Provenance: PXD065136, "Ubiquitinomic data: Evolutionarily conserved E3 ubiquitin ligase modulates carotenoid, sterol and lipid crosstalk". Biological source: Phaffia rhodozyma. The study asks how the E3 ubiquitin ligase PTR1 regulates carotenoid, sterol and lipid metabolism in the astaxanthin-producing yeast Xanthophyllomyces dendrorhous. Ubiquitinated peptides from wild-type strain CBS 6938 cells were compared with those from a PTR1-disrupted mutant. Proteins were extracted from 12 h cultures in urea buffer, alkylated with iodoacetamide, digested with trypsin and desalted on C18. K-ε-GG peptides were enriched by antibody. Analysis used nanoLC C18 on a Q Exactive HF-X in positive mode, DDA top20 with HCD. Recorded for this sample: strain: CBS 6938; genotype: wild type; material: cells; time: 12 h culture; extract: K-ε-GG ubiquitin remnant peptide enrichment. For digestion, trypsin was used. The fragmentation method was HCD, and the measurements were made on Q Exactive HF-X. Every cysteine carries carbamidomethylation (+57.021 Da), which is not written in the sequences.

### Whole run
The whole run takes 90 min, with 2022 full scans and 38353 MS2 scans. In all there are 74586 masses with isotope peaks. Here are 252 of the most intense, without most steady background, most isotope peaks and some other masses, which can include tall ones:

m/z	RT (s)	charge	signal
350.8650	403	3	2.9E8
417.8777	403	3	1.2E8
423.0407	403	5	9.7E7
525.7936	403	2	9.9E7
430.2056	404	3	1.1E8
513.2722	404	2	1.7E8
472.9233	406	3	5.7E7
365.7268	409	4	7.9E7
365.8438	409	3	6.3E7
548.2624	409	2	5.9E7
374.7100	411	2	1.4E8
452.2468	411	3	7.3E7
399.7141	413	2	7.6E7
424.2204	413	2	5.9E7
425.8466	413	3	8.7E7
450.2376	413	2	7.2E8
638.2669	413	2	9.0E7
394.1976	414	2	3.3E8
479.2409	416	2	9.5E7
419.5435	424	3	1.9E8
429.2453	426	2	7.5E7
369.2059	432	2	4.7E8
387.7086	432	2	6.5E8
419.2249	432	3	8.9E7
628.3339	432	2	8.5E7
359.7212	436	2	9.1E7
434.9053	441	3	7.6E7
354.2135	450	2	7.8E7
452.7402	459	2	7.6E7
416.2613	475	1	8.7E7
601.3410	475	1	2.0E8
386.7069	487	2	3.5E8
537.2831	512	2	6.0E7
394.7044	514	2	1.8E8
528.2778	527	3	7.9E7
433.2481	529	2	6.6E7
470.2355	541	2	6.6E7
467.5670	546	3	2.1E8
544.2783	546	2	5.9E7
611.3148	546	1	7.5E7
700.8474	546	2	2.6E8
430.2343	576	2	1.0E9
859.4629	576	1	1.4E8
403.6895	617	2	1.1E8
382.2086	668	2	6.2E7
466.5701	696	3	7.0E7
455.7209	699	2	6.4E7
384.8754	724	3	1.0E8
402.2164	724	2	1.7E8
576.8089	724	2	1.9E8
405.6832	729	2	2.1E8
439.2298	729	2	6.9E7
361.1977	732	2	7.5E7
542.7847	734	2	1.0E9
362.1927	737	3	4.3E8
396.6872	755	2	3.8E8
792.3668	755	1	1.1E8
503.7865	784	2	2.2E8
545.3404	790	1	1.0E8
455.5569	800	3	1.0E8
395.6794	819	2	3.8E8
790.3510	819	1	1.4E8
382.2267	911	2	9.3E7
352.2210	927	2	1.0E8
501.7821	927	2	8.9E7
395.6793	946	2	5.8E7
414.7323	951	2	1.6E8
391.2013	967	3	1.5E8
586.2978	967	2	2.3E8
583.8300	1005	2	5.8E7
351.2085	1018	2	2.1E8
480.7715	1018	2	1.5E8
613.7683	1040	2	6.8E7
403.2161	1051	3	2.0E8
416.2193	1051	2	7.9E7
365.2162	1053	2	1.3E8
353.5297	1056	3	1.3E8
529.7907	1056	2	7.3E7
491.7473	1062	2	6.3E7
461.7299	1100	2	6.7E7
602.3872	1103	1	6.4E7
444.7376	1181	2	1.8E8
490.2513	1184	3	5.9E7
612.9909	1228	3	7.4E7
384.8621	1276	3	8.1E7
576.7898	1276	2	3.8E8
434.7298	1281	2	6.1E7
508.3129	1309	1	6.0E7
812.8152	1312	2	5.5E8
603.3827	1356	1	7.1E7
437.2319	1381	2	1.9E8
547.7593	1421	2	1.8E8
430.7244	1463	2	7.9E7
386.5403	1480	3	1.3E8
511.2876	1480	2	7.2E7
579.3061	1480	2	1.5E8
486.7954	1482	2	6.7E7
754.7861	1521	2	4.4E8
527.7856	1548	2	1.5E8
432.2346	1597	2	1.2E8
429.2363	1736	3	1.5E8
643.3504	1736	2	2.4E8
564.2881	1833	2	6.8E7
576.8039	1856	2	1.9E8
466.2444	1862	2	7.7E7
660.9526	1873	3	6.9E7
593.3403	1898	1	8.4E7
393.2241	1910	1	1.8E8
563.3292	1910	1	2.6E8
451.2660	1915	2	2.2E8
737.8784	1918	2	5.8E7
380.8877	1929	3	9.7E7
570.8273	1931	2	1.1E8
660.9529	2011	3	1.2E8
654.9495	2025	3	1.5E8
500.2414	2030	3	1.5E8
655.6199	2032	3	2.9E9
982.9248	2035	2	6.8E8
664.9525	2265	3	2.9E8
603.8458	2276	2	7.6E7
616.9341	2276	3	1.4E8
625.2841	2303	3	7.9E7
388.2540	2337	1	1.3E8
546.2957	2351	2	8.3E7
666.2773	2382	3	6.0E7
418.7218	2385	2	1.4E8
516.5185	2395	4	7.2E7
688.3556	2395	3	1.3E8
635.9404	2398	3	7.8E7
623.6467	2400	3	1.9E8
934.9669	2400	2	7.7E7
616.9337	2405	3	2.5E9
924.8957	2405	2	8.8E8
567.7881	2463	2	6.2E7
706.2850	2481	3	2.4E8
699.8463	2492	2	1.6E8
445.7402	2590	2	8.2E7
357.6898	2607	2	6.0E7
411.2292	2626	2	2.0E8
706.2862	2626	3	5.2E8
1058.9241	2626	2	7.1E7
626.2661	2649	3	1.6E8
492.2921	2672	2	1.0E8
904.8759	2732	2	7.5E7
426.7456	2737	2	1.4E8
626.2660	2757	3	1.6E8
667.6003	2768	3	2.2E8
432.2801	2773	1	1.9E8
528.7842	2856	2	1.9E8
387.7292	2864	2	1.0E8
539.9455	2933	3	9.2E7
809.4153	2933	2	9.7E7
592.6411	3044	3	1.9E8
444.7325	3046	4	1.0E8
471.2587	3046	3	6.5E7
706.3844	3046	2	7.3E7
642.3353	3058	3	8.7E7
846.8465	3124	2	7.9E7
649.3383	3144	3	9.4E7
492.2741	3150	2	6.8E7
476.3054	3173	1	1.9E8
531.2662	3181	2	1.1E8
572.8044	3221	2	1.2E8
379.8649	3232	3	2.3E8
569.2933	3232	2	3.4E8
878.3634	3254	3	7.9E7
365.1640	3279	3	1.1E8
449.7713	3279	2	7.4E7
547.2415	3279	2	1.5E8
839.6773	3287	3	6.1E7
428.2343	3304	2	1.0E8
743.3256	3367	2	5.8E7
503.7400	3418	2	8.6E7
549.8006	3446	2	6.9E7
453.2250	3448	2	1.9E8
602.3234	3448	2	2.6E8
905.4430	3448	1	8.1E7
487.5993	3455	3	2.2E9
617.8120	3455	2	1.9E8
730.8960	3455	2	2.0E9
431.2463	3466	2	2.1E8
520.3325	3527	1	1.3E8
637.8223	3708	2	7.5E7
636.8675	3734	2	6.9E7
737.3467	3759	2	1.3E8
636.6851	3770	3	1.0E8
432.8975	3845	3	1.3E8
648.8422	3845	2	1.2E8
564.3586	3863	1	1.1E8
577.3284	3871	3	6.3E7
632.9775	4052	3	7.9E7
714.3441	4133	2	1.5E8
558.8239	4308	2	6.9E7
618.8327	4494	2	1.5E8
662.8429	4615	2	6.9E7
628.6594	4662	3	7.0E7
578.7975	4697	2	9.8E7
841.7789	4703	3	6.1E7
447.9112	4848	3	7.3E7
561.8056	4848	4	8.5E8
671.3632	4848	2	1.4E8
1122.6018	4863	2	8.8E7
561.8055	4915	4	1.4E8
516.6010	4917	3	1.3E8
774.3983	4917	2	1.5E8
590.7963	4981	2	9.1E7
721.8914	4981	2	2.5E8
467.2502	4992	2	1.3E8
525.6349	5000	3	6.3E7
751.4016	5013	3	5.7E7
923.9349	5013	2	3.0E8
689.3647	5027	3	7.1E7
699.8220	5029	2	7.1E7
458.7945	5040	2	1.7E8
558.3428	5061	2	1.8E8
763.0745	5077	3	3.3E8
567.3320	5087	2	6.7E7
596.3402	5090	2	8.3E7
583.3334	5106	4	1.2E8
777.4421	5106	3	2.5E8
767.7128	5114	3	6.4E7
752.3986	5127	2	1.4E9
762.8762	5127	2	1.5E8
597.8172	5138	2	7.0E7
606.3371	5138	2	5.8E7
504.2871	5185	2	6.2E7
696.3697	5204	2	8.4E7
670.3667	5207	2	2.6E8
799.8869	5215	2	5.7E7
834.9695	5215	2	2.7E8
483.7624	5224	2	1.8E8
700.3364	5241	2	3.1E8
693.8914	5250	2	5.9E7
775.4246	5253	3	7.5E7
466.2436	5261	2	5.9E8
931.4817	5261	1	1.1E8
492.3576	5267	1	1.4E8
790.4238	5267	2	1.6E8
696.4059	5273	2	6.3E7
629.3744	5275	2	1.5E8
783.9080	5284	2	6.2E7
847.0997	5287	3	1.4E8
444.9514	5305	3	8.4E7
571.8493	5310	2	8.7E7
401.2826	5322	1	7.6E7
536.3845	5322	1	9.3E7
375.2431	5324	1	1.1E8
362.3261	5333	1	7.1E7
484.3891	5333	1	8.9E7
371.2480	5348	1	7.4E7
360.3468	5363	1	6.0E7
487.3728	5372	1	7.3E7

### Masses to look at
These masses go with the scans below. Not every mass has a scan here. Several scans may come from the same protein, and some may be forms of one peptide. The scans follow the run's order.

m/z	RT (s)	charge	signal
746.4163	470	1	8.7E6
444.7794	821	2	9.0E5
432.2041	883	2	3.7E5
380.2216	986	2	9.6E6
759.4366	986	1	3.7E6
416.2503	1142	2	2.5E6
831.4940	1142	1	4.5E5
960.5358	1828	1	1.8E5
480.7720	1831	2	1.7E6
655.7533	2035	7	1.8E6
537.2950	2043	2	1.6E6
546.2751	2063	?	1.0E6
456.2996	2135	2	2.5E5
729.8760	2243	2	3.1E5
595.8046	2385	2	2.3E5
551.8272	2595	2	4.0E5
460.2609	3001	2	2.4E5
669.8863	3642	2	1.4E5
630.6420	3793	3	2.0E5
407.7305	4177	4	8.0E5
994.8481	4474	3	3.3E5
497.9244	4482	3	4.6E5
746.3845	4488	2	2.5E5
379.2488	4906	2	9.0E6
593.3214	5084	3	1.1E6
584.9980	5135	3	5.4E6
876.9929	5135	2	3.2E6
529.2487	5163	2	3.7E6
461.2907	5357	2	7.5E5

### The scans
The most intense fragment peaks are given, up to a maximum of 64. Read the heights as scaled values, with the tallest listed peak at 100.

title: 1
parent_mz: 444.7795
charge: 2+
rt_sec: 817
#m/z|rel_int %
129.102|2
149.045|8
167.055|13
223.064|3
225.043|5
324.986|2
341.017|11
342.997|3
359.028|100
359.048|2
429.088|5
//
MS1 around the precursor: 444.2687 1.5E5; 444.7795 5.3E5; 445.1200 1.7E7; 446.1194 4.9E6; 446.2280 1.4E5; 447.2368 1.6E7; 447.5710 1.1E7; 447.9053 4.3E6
Call: KINTSVVK
Match confidence: long shot
Assignments: 129.102 -> y1-H2O+

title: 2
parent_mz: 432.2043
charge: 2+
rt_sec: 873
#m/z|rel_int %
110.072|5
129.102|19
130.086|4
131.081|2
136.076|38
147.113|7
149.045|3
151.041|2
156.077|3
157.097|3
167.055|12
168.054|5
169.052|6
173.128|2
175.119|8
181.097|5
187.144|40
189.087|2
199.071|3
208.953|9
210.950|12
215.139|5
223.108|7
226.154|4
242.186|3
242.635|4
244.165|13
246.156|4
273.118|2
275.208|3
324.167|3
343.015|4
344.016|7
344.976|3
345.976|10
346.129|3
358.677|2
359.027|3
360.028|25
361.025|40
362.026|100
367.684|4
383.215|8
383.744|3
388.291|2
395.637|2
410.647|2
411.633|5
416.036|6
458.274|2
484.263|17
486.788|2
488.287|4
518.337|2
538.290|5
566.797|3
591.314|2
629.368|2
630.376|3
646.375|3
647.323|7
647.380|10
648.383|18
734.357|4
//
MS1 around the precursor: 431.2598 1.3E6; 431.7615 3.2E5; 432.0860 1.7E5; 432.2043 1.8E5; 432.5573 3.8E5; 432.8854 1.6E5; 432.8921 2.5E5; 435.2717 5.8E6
Call: (ac)-SSYTHAR
Match confidence: near certain
Assignments: 110.072 -> imm. H, 136.076 -> imm. Y, 175.119 -> y1+, 189.087 -> a2+, 199.071 -> b2-H2O+, 242.635 -> y4++, 246.156 -> y2+, 324.167 -> y5++, 358.677 -> y6-H2O++, 367.684 -> y6++, 383.215 -> y3+, 484.263 -> y4+, 647.323 -> y5+, 734.357 -> y6+

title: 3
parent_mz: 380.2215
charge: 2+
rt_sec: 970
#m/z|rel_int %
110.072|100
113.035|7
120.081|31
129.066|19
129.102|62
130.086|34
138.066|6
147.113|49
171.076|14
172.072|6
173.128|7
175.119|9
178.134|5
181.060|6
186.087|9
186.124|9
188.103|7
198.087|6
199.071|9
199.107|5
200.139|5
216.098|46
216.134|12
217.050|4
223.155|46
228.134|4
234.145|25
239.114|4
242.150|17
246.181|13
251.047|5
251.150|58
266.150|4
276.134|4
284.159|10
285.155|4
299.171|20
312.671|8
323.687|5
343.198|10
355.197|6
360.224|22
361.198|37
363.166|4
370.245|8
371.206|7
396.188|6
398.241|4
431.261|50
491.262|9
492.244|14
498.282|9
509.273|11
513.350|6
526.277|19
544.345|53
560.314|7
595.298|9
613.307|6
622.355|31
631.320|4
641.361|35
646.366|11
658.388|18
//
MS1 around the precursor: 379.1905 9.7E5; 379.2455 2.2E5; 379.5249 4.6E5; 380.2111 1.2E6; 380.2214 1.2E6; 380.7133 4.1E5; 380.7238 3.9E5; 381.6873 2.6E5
Call: TNLANVK
Match confidence: near certain
Assignments: 129.102 -> y1-H2O+, 130.086 -> y1-NH3+, 147.113 -> y1+, 188.103 -> a2+, 198.087 -> b2-H2O+, 199.071 -> b2-NH3+, 216.098 -> b2+, 216.134 -> y4++, 246.181 -> y2+, 285.155 -> internal ANV, 299.171 -> internal NLA, 343.198 -> y3-NH3+, 360.224 -> y3+, 398.241 -> internal LANV, 431.261 -> y4+, 544.345 -> y5+, 641.361 -> y6-NH3+, 658.388 -> y6+

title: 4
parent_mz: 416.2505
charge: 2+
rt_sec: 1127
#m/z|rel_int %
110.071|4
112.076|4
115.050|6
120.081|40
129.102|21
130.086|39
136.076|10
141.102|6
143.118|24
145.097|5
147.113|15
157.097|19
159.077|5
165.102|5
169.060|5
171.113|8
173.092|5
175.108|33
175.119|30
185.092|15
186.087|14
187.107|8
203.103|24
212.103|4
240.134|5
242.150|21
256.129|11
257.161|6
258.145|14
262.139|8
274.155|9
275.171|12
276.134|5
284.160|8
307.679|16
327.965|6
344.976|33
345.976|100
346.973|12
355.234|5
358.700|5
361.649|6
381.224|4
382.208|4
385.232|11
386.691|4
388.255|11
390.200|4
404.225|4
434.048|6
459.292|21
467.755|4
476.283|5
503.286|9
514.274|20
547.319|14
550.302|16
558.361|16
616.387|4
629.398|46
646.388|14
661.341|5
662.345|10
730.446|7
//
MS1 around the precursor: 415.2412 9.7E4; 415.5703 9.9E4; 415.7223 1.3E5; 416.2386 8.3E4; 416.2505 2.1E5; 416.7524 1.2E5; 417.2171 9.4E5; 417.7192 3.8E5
Call: TTAVALQK
Match confidence: near certain
Assignments: 129.102 -> y1-H2O+, 130.086 -> y1-NH3+, 147.113 -> y1+, 175.108 -> a2+, 185.092 -> b2-H2O+, 203.103 -> b2+, 242.150 -> internal AVA, 256.129 -> b3-H2O+, 257.161 -> y2-H2O+, 258.145 -> y2-NH3+, 275.171 -> y2+, 355.234 -> internal AVAL, 388.255 -> y3+, 459.292 -> y4+, 558.361 -> y5+, 629.398 -> y6+, 730.446 -> y7+

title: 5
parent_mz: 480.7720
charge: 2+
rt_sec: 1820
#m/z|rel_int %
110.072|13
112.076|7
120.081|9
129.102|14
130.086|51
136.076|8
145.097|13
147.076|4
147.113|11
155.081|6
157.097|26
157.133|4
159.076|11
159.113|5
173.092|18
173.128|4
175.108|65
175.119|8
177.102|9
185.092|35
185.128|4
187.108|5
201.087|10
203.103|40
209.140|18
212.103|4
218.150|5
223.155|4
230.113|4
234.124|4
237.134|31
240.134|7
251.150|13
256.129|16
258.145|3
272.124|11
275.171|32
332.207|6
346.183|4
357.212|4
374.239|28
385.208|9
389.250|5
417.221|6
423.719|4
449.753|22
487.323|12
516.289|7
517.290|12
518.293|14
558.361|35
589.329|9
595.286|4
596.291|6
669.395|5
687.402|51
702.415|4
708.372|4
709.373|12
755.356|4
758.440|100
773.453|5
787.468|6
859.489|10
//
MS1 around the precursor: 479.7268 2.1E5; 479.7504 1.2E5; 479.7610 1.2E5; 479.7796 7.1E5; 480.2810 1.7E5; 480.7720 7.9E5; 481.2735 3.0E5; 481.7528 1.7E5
Call: TTAEAIVGAK
Match confidence: near certain
Assignments: 129.102 -> y1-H2O+, 130.086 -> y1-NH3+, 145.097 -> internal TA-CO, 147.113 -> y1+, 155.081 -> internal TA-H2O, 157.097 -> internal VG, 157.133 -> internal AI-CO, 173.092 -> internal TA, 175.108 -> a2+, 185.092 -> b2-H2O+, 185.128 -> internal AI, 201.087 -> internal AE, 203.103 -> b2+, 218.150 -> y2+, 256.129 -> b3-H2O+, 258.145 -> y3-NH3+, 272.124 -> internal AEA, 275.171 -> y3+, 357.212 -> y4-NH3+, 374.239 -> y4+, 385.208 -> internal AEAI, 487.323 -> y5+, 558.361 -> y6+, 669.395 -> y7-H2O+, 687.402 -> y7+, 758.440 -> y8+, 859.489 -> y9+

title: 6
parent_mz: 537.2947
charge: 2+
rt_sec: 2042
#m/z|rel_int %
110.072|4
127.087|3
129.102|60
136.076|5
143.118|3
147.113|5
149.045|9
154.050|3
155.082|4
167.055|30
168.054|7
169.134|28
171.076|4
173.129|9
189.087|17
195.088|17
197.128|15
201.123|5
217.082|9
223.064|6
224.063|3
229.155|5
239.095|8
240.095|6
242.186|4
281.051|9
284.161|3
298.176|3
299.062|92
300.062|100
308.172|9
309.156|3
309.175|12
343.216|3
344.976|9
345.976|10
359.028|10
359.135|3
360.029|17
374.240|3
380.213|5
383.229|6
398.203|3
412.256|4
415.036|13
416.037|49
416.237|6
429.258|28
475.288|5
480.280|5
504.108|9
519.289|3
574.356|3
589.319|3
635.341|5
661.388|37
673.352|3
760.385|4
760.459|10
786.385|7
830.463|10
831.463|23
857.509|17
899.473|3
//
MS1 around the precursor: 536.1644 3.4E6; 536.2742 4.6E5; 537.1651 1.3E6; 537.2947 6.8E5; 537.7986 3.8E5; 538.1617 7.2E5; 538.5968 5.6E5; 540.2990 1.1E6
Call: SEPVSVTGAVK
Match confidence: near certain
Assignments: 129.102 -> y1-H2O+, 147.113 -> y1+, 189.087 -> a2+, 217.082 -> b2+, 229.155 -> y2-NH3+, 374.240 -> y4+, 429.258 -> y9++, 475.288 -> y5+, 574.356 -> y6+, 661.388 -> y7+, 760.459 -> y8+, 857.509 -> y9+

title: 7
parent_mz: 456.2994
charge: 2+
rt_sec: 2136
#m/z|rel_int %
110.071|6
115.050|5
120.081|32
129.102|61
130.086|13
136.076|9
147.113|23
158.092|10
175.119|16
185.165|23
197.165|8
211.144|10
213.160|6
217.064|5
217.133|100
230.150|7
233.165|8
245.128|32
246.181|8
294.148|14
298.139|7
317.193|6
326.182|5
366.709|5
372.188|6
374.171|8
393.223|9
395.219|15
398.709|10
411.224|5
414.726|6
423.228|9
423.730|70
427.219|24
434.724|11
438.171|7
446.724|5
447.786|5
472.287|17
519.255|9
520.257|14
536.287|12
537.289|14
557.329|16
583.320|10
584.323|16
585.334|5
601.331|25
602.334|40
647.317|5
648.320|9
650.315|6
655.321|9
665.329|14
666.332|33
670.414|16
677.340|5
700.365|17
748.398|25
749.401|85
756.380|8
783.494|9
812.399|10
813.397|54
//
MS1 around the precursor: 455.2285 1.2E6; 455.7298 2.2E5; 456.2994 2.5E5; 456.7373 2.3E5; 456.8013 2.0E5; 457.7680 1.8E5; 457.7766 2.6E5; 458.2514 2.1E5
Call: KILPEALK
Match confidence: very likely
Assignments: 129.102 -> y1-H2O+, 130.086 -> y1-NH3+, 147.113 -> y1+, 447.786 -> parent-NH3++, 557.329 -> y5+, 670.414 -> y6+, 783.494 -> y7+

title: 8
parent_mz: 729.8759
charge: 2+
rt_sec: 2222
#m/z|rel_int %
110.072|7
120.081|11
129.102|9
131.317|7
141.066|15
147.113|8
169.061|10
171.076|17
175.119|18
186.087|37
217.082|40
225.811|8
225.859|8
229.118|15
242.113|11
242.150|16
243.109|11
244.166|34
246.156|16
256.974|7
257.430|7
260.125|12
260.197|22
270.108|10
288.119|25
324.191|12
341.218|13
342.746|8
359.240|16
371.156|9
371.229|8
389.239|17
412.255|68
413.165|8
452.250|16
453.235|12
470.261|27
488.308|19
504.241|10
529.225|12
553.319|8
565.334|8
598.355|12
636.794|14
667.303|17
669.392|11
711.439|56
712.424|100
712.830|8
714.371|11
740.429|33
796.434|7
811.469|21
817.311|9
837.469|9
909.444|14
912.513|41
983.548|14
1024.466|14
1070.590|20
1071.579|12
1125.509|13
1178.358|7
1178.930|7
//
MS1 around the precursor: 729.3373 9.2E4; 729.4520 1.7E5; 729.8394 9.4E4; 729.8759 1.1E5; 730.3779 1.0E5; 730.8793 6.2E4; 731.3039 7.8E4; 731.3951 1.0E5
Call: TDATSATAAASVPAPK
Match confidence: near certain
Assignments: 129.102 -> y1-H2O+, 147.113 -> y1+, 217.082 -> b2+, 244.166 -> y2+, 260.125 -> a3+, 270.108 -> b3-H2O+, 288.119 -> b3+, 371.156 -> b4-H2O+, 412.255 -> y4+, 529.225 -> b6-H2O+, 598.355 -> y6+, 669.392 -> y7+, 740.429 -> y8+, 811.469 -> y9+, 912.513 -> y10+, 983.548 -> y11+, 1070.590 -> y12+

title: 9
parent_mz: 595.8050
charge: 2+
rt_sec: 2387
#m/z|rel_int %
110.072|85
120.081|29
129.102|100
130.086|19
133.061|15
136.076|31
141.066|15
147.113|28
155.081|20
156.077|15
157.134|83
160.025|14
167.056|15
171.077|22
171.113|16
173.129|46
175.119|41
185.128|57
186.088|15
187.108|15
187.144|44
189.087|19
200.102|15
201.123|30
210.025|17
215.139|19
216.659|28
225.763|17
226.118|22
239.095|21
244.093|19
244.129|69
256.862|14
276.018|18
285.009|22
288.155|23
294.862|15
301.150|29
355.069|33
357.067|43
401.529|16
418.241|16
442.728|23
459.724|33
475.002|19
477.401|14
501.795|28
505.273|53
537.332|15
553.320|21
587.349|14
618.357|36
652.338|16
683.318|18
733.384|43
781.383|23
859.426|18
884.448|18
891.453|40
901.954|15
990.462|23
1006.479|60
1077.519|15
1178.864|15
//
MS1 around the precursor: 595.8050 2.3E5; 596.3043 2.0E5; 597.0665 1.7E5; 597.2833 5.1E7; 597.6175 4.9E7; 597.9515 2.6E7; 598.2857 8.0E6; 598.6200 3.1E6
Call: LADGTDLSGSVR
Match confidence: near certain
Assignments: 157.134 -> a2+, 175.119 -> y1+, 185.128 -> b2+, 226.118 -> internal GSV-H2O, 244.093 -> internal ADG, 244.129 -> internal GSV, 418.241 -> y4+, 505.273 -> y5+, 618.357 -> y6+, 733.384 -> y7+, 891.453 -> y9+, 1006.479 -> y10+, 1077.519 -> y11+

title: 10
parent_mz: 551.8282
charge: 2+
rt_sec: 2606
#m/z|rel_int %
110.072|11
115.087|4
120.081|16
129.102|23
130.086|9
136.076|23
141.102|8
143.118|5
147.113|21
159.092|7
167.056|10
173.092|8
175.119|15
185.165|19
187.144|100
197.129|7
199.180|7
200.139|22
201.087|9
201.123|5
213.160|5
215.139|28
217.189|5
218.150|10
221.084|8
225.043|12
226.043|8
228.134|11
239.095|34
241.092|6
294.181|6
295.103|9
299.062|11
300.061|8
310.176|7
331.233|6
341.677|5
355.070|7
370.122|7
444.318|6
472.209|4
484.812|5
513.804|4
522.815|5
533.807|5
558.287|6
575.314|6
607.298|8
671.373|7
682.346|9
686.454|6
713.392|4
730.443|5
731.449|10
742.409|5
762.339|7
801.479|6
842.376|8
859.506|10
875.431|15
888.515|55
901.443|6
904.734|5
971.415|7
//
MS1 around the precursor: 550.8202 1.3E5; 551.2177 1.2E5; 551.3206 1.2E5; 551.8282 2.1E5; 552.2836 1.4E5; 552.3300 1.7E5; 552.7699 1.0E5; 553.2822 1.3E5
Call: TLSDK(gg)LLAK
Match confidence: near certain
Assignments: 129.102 -> y1-H2O+, 130.086 -> y1-NH3+, 147.113 -> y1+, 187.144 -> a2+, 197.129 -> b2-H2O+, 200.139 -> y2-H2O+, 201.123 -> y2-NH3+, 215.139 -> b2+, 218.150 -> y2+, 331.233 -> y3+, 444.318 -> y4+, 558.287 -> internal LSDK(gg), 686.454 -> y5+, 801.479 -> y6+, 888.515 -> y7+

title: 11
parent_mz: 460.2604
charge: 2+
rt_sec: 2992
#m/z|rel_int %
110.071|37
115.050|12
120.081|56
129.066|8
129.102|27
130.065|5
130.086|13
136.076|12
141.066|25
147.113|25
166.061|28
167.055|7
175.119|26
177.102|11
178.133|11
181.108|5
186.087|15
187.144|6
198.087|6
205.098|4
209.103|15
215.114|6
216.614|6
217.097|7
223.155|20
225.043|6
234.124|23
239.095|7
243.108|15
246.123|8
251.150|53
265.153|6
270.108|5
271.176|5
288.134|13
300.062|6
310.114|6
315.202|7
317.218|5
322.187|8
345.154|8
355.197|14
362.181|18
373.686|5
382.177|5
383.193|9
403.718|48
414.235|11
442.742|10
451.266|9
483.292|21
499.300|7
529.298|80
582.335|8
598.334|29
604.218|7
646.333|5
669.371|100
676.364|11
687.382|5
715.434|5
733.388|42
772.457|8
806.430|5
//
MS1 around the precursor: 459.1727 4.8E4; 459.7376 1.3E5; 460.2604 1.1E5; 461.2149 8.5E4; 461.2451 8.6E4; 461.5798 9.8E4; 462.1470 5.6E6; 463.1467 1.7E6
Call: LHAFYIR
Match confidence: near certain
Assignments: 110.071 -> imm. H, 120.081 -> imm. F, 136.076 -> imm. Y, 175.119 -> y1+, 223.155 -> a2+, 251.150 -> b2+, 271.176 -> y2-NH3+, 322.187 -> b3+, 382.177 -> internal AFY, 403.718 -> y6++, 451.266 -> y3+, 598.334 -> y4+, 669.371 -> y5+, 806.430 -> y6+

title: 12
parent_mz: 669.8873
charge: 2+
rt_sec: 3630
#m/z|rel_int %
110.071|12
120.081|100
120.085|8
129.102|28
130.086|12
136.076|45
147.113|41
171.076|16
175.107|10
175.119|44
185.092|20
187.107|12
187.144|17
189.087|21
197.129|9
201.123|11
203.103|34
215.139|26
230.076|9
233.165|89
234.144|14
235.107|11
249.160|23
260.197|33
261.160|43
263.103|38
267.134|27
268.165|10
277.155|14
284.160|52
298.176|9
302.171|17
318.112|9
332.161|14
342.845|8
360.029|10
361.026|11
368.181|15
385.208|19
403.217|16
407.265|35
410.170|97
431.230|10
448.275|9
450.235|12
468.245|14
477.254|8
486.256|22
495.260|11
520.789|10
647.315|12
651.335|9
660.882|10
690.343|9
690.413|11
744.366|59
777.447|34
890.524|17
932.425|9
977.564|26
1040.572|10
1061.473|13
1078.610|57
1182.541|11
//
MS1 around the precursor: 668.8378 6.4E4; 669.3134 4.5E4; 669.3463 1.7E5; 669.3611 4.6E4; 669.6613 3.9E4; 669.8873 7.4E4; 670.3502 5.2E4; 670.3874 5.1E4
Call: FLTSLSK(gg)TLSK
Match confidence: near certain
Assignments: 120.081 -> imm. F, 129.102 -> y1-H2O+, 130.086 -> y1-NH3+, 147.113 -> y1+, 233.165 -> a2+, 234.144 -> y2+, 261.160 -> b2+, 284.160 -> internal LTS-H2O, 302.171 -> internal LTS, 431.230 -> b4-H2O+, 448.275 -> y4+, 660.882 -> parent-H2O++, 690.413 -> y5+, 777.447 -> y6+, 890.524 -> y7+, 977.564 -> y8+, 1078.610 -> y9+

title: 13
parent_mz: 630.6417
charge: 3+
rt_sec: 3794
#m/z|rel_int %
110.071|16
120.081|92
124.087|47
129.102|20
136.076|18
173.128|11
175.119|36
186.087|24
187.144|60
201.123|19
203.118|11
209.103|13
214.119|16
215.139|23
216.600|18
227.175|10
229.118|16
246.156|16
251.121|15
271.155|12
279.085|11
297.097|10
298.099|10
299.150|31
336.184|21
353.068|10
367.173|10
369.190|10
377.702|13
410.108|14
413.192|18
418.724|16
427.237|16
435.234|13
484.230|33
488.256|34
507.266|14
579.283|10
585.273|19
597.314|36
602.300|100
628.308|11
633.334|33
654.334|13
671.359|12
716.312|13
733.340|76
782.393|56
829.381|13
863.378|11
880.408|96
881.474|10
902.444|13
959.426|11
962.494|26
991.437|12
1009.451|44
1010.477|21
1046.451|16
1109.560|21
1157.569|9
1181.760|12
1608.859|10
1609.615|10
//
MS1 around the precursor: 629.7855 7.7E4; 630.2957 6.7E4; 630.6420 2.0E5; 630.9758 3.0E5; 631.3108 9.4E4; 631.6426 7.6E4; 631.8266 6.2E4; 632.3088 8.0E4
Call: FQHAIGQVEFMNNQAR
Match confidence: near certain
Assignments: 110.071 -> imm. H, 120.081 -> imm. F, 175.119 -> y1+, 186.087 -> internal GQ, 201.123 -> internal VE-CO, 209.103 -> internal HA, 229.118 -> internal VE, 246.156 -> y2+, 367.173 -> y6++, 413.192 -> b3+, 484.230 -> b4+, 488.256 -> y4+, 585.273 -> y5-NH3+, 597.314 -> b5+, 602.300 -> y5+, 654.334 -> b6+, 716.312 -> y6-NH3+, 733.340 -> y6+, 782.393 -> b7+, 863.378 -> y7-NH3+, 880.408 -> y7+, 991.437 -> y8-H2O+, 1009.451 -> y8+, 1157.569 -> b10+

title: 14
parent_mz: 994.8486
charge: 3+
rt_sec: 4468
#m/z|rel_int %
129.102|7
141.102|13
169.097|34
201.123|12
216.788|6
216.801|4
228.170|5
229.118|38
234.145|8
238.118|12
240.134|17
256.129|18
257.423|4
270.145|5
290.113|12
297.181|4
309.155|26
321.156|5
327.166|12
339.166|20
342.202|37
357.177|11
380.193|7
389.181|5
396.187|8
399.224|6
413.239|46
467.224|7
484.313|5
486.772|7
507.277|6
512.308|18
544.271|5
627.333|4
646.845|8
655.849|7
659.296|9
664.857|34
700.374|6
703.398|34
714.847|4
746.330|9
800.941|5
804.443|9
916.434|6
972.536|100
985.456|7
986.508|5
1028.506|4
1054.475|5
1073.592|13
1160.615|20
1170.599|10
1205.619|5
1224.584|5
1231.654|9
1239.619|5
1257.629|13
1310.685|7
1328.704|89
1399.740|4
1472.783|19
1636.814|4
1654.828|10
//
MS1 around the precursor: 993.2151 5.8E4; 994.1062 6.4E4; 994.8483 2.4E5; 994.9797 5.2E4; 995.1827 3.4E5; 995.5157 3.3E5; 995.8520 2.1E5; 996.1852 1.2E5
Call: DLLAVDSK(gg)DVSPAASAPASTPATPVSSVSK
Match confidence: near certain
Assignments: 129.102 -> y1-H2O+, 141.102 -> internal PA-CO, 169.097 -> internal PA, 201.123 -> a2+, 229.118 -> b2+, 234.145 -> y2+, 238.118 -> internal SPA-H2O, 240.134 -> internal PAA, 256.129 -> internal SPA, 270.145 -> internal TPA, 327.166 -> internal SPAA, 342.202 -> b3+, 357.177 -> internal PAST, 399.224 -> internal LAVD, 413.239 -> b4+, 484.313 -> a5+, 486.772 -> y10++, 507.277 -> y5+, 512.308 -> b5+, 544.271 -> internal VDSK(gg), 627.333 -> b6+, 655.849 -> y14-H2O++, 664.857 -> y14++, 700.374 -> y15++, 703.398 -> y7+, 804.443 -> y8+, 972.536 -> y10+, 1073.592 -> y11+, 1160.615 -> y12+, 1170.599 -> b10+, 1231.654 -> y13+, 1239.619 -> b11-H2O+, 1257.629 -> b11+, 1310.685 -> y14-H2O+, 1328.704 -> y14+, 1399.740 -> y15+, 1636.814 -> b16-H2O+, 1654.828 -> b16+

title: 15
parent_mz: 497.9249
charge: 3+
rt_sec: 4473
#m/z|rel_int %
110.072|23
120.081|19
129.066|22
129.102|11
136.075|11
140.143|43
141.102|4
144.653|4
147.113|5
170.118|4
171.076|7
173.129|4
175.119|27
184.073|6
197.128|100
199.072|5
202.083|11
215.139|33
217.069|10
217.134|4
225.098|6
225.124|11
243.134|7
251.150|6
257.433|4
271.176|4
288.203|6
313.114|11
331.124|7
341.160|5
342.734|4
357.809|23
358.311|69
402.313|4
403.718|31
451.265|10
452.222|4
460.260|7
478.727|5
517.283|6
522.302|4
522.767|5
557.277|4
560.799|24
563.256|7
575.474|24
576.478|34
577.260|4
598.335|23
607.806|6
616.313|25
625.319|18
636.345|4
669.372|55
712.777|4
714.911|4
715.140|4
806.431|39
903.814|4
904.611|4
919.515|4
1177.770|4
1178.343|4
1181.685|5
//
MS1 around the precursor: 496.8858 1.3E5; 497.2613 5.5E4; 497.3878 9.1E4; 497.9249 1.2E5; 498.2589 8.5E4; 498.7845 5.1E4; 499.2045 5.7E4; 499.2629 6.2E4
Against scan 11, the neutral mass is about 572.25 Da heavier. Recurring here: scan 11's y1+, y3+, y4+, y5+, y6+ and y6++.
Call: EIESNLHAFYIR
Match confidence: near certain
Assignments: 110.072 -> imm. H, 120.081 -> imm. F, 136.075 -> imm. Y, 175.119 -> y1+, 184.073 -> internal SN-H2O, 202.083 -> internal SN, 215.139 -> a2+, 225.124 -> b2-H2O+, 243.134 -> b2+, 251.150 -> internal LH, 271.176 -> y2-NH3+, 288.203 -> y2+, 313.114 -> internal ESN-H2O, 331.124 -> internal ESN, 403.718 -> y6++, 451.265 -> y3+, 452.222 -> internal SNLH, 460.260 -> y7++, 517.283 -> y8++, 560.799 -> y9++, 598.335 -> y4+, 616.313 -> y10-H2O++, 625.319 -> y10++, 669.372 -> y5+, 806.431 -> y6+, 919.515 -> y7+

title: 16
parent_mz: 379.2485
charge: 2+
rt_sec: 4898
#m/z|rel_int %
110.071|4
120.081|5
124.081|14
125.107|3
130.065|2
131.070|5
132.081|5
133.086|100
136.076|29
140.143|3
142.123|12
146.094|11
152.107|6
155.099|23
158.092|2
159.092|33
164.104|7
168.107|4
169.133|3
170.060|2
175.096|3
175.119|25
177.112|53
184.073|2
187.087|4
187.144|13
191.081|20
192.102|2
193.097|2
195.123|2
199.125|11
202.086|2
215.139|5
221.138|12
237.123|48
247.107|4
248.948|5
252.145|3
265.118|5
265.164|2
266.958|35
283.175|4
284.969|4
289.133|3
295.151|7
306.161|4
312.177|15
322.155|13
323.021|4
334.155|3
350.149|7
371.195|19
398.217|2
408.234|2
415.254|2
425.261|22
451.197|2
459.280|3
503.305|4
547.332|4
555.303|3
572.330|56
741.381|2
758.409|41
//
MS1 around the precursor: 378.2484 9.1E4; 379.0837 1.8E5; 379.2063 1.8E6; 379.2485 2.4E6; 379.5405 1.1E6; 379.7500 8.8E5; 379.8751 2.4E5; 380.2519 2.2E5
Call: unassigned

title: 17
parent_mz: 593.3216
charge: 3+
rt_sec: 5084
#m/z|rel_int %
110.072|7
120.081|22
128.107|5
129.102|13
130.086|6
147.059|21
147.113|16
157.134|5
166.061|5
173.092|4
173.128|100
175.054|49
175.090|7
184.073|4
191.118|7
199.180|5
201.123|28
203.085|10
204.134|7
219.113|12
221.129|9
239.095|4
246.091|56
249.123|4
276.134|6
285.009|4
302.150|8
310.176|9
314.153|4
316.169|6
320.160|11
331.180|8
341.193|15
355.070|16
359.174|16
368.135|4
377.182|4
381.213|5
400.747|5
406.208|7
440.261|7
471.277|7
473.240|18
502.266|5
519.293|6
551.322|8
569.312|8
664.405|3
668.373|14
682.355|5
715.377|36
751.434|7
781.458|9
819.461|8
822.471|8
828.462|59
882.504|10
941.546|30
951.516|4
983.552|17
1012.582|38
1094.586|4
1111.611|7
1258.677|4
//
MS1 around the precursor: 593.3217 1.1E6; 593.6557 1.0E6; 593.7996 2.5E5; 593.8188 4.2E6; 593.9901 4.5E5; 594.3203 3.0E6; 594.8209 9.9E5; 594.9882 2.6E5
Call: TVFATFQTTLVEVHGK
Match confidence: near certain
Assignments: 110.072 -> imm. H, 120.081 -> imm. F, 129.102 -> y1-H2O+, 130.086 -> y1-NH3+, 147.113 -> y1+, 173.128 -> a2+, 201.123 -> b2+, 204.134 -> y2+, 302.150 -> internal FAT-H2O, 320.160 -> internal FAT, 341.193 -> y3+, 359.174 -> internal TFQ-H2O, 377.182 -> internal TFQ, 440.261 -> y4+, 502.266 -> b5-H2O+, 668.373 -> y6+, 781.458 -> y7+, 882.504 -> y8+, 983.552 -> y9+, 1094.586 -> y10-NH3+, 1111.611 -> y10+, 1258.677 -> y11+

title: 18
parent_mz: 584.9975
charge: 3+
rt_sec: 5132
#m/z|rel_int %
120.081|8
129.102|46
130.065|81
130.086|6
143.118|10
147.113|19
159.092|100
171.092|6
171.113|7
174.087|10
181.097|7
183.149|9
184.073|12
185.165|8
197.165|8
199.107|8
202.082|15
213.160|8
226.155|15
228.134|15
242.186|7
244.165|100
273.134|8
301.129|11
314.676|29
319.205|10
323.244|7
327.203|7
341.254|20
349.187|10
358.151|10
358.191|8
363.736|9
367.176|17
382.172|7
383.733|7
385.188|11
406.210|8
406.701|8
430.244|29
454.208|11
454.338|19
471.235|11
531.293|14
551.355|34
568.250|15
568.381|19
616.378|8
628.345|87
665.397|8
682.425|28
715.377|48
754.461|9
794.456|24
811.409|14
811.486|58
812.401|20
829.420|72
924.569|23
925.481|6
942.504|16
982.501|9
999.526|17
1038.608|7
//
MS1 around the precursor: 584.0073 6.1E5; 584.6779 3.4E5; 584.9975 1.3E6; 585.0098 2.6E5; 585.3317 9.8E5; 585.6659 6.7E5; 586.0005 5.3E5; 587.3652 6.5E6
Call: KLVLNWGLNSPTWPK
Match confidence: near certain
Assignments: 129.102 -> y1-H2O+, 130.086 -> y1-NH3+, 143.118 -> internal GL-CO, 147.113 -> y1+, 159.092 -> imm. W, 171.113 -> internal GL, 174.087 -> internal NS-CO, 181.097 -> internal PT-H2O, 184.073 -> internal NS-H2O, 185.165 -> internal LV-CO, 199.107 -> internal PT, 202.082 -> internal NS, 213.160 -> internal LV, 226.155 -> y2-H2O+, 228.134 -> internal LN, 242.186 -> b2+, 244.165 -> y2+, 273.134 -> internal NW-CO, 301.129 -> internal NW, 314.676 -> y5++, 323.244 -> b3-H2O+, 327.203 -> internal VLN, 341.254 -> b3+, 349.187 -> y6-H2O++, 358.151 -> internal NWG, 358.191 -> y6++, 367.176 -> internal PTW-H2O, 385.188 -> internal PTW, 406.210 -> y7-H2O++, 406.701 -> y7-NH3++, 430.244 -> y3+, 454.338 -> b4+, 471.235 -> internal LNWG, 531.293 -> y4+, 551.355 -> b5-NH3+, 568.381 -> b5+, 628.345 -> y5+, 715.377 -> y6+, 754.461 -> b6+, 794.456 -> b7-NH3+, 811.409 -> y7-H2O+, 811.486 -> b7+, 812.401 -> y7-NH3+, 829.420 -> y7+, 924.569 -> b8+, 925.481 -> y8-NH3+, 942.504 -> y8+, 982.501 -> y9-NH3+, 999.526 -> y9+, 1038.608 -> b9+

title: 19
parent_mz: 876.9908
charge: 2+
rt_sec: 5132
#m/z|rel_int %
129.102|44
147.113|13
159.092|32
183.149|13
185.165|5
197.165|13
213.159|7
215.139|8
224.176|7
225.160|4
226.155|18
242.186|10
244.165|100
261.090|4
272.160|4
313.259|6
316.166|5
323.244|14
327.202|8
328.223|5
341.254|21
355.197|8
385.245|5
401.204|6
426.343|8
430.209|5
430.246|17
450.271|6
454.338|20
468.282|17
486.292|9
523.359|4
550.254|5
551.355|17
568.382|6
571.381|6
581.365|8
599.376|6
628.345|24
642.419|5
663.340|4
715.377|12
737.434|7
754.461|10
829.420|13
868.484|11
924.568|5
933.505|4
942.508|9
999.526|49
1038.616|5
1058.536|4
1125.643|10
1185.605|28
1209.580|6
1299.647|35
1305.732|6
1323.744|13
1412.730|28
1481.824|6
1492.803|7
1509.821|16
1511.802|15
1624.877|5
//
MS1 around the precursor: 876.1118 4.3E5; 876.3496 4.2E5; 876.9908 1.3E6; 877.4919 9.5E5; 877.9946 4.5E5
The same neutral mass as scan 18, in a different charge state and at about the same time. Recurring here: scan 18's y1+, y2+, y3+, y5+, y6+, y7+, y8+ and y9+.
Call: KLVLNWGLNSPTWPK
Match confidence: near certain
Assignments: 129.102 -> y1-H2O+, 147.113 -> y1+, 159.092 -> imm. W, 185.165 -> internal LV-CO, 213.159 -> internal LV, 224.176 -> b2-H2O+, 225.160 -> b2-NH3+, 226.155 -> y2-H2O+, 242.186 -> b2+, 244.165 -> y2+, 313.259 -> a3+, 323.244 -> b3-H2O+, 327.202 -> internal VLN, 341.254 -> b3+, 426.343 -> a4+, 430.246 -> y3+, 454.338 -> b4+, 551.355 -> b5-NH3+, 568.382 -> b5+, 628.345 -> y5+, 715.377 -> y6+, 737.434 -> b6-NH3+, 754.461 -> b6+, 829.420 -> y7+, 868.484 -> parent-NH3++, 924.568 -> b8+, 942.508 -> y8+, 999.526 -> y9+, 1038.616 -> b9+, 1125.643 -> b10+, 1185.605 -> y10+, 1299.647 -> y11+, 1305.732 -> b12-H2O+, 1323.744 -> b12+, 1412.730 -> y12+, 1481.824 -> a13+, 1492.803 -> b13-NH3+, 1509.821 -> b13+, 1511.802 -> y13+, 1624.877 -> y14+

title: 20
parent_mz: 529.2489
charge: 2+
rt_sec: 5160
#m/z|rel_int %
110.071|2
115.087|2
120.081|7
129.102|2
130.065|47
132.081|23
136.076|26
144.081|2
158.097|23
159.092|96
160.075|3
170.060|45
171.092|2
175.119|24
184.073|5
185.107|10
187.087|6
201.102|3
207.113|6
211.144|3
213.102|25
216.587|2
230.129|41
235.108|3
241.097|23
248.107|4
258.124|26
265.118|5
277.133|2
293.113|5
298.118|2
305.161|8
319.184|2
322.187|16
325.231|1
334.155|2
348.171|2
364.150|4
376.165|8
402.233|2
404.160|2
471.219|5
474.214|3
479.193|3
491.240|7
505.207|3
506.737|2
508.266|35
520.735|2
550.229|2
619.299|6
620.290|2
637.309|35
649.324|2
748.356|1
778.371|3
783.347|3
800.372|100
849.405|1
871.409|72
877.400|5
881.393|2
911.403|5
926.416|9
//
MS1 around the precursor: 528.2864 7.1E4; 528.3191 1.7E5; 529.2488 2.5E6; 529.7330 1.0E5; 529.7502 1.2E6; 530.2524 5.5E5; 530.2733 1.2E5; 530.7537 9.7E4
Call: WAYEWFR
Match confidence: near certain
Assignments: 120.081 -> imm. F, 136.076 -> imm. Y, 159.092 -> imm. W, 175.119 -> y1+, 207.113 -> internal AY-CO, 230.129 -> a2+, 235.108 -> internal AY, 258.124 -> b2+, 265.118 -> internal YE-CO, 293.113 -> internal YE, 305.161 -> y2-NH3+, 322.187 -> y2+, 334.155 -> internal WF, 364.150 -> internal AYE, 479.193 -> internal YEW, 491.240 -> y3-NH3+, 508.266 -> y3+, 520.735 -> parent-NH3++, 550.229 -> b4+, 619.299 -> y4-H2O+, 637.309 -> y4+, 783.347 -> y5-NH3+, 800.372 -> y5+, 871.409 -> y6+

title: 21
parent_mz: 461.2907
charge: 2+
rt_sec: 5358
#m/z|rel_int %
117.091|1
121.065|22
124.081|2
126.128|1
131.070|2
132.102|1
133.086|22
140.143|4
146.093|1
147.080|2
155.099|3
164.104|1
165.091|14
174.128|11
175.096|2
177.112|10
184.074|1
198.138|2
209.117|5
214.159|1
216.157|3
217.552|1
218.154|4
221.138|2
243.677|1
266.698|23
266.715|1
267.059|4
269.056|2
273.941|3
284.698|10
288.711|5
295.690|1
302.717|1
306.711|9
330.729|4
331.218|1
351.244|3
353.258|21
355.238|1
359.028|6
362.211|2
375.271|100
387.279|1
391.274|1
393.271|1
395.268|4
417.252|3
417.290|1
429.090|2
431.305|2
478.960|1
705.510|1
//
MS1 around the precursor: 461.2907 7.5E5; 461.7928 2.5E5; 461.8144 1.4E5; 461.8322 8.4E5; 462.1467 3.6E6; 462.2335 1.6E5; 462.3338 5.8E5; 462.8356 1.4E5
Call: no confident match

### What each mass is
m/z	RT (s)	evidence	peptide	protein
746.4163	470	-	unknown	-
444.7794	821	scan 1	KINTSVVK (only a guess)	Uncharacterized conserved protein (A0A0F7SSL6), if the peptide is right
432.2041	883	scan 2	(ac)-SSYTHAR	Alcohol acetyltransferase (A0A0F7SLS1)
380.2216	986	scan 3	TNLANVK	Uncharacterized conserved protein (A0A0F7SSL6)
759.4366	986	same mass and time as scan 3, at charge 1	TNLANVK	Uncharacterized conserved protein (A0A0F7SSL6)
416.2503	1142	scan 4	TTAVALQK	Alcohol acetyltransferase (A0A0F7SLS1)
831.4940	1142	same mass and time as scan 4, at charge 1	TTAVALQK	Alcohol acetyltransferase (A0A0F7SLS1)
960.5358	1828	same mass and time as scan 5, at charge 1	TTAEAIVGAK	Alcohol acetyltransferase (A0A0F7SLS1)
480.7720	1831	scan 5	TTAEAIVGAK	Alcohol acetyltransferase (A0A0F7SLS1)
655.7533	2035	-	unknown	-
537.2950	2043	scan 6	SEPVSVTGAVK	Uncharacterized conserved protein (A0A0F7SSL6)
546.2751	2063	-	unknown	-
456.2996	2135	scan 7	KILPEALK	Uncharacterized conserved protein (A0A0F7SSL6)
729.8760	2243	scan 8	TDATSATAAASVPAPK	Alcohol acetyltransferase (A0A0F7SLS1)
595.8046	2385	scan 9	LADGTDLSGSVR	Uncharacterized conserved protein (A0A0F7SSL6)
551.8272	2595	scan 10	TLSDK(gg)LLAK	Alcohol acetyltransferase (A0A0F7SLS1)
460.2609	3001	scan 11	LHAFYIR	Uncharacterized conserved protein (A0A0F7SSL6)
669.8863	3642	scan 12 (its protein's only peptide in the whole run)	FLTSLSK(gg)TLSK	Munc13 homology 1 (A0A0F7SXG7) (rests on one peptide)
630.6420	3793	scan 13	FQHAIGQVEFMNNQAR	Alcohol acetyltransferase (A0A0F7SLS1)
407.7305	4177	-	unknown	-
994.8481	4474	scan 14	DLLAVDSK(gg)DVSPAASAPASTPATPVSSVSK	Uncharacterized conserved protein (A0A0F7SSL6)
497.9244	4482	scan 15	EIESNLHAFYIR	Uncharacterized conserved protein (A0A0F7SSL6)
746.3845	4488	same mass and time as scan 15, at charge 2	EIESNLHAFYIR	Uncharacterized conserved protein (A0A0F7SSL6)
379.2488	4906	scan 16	unknown	-
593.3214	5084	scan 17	TVFATFQTTLVEVHGK	Uncharacterized conserved protein (A0A0F7SSL6)
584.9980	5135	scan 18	KLVLNWGLNSPTWPK	Uncharacterized conserved protein (A0A0F7SSL6)
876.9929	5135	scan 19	KLVLNWGLNSPTWPK	Uncharacterized conserved protein (A0A0F7SSL6)
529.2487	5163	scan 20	WAYEWFR	Uncharacterized conserved protein (A0A0F7SSL6)
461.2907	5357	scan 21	unknown	-

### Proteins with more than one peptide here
- Scans 2, 4, 5, 8, 10 and 13: 6 peptides of Alcohol acetyltransferase (A0A0F7SLS1, Phaffia rhodozyma). These scans cover residues 2-8, 128-137, 161-169, 277-292, 321-328 and 496-511 of its 604 residues.
- Scans 3, 6, 7, 9, 11, 14, 15, 17, 18, 19 and 20: 10 peptides of Uncharacterized conserved protein (A0A0F7SSL6, Phaffia rhodozyma). These scans cover residues 24-37, 86-97, 131-195, 262-276 and 309-320 of its 410 residues. Scan 1 may belong here too.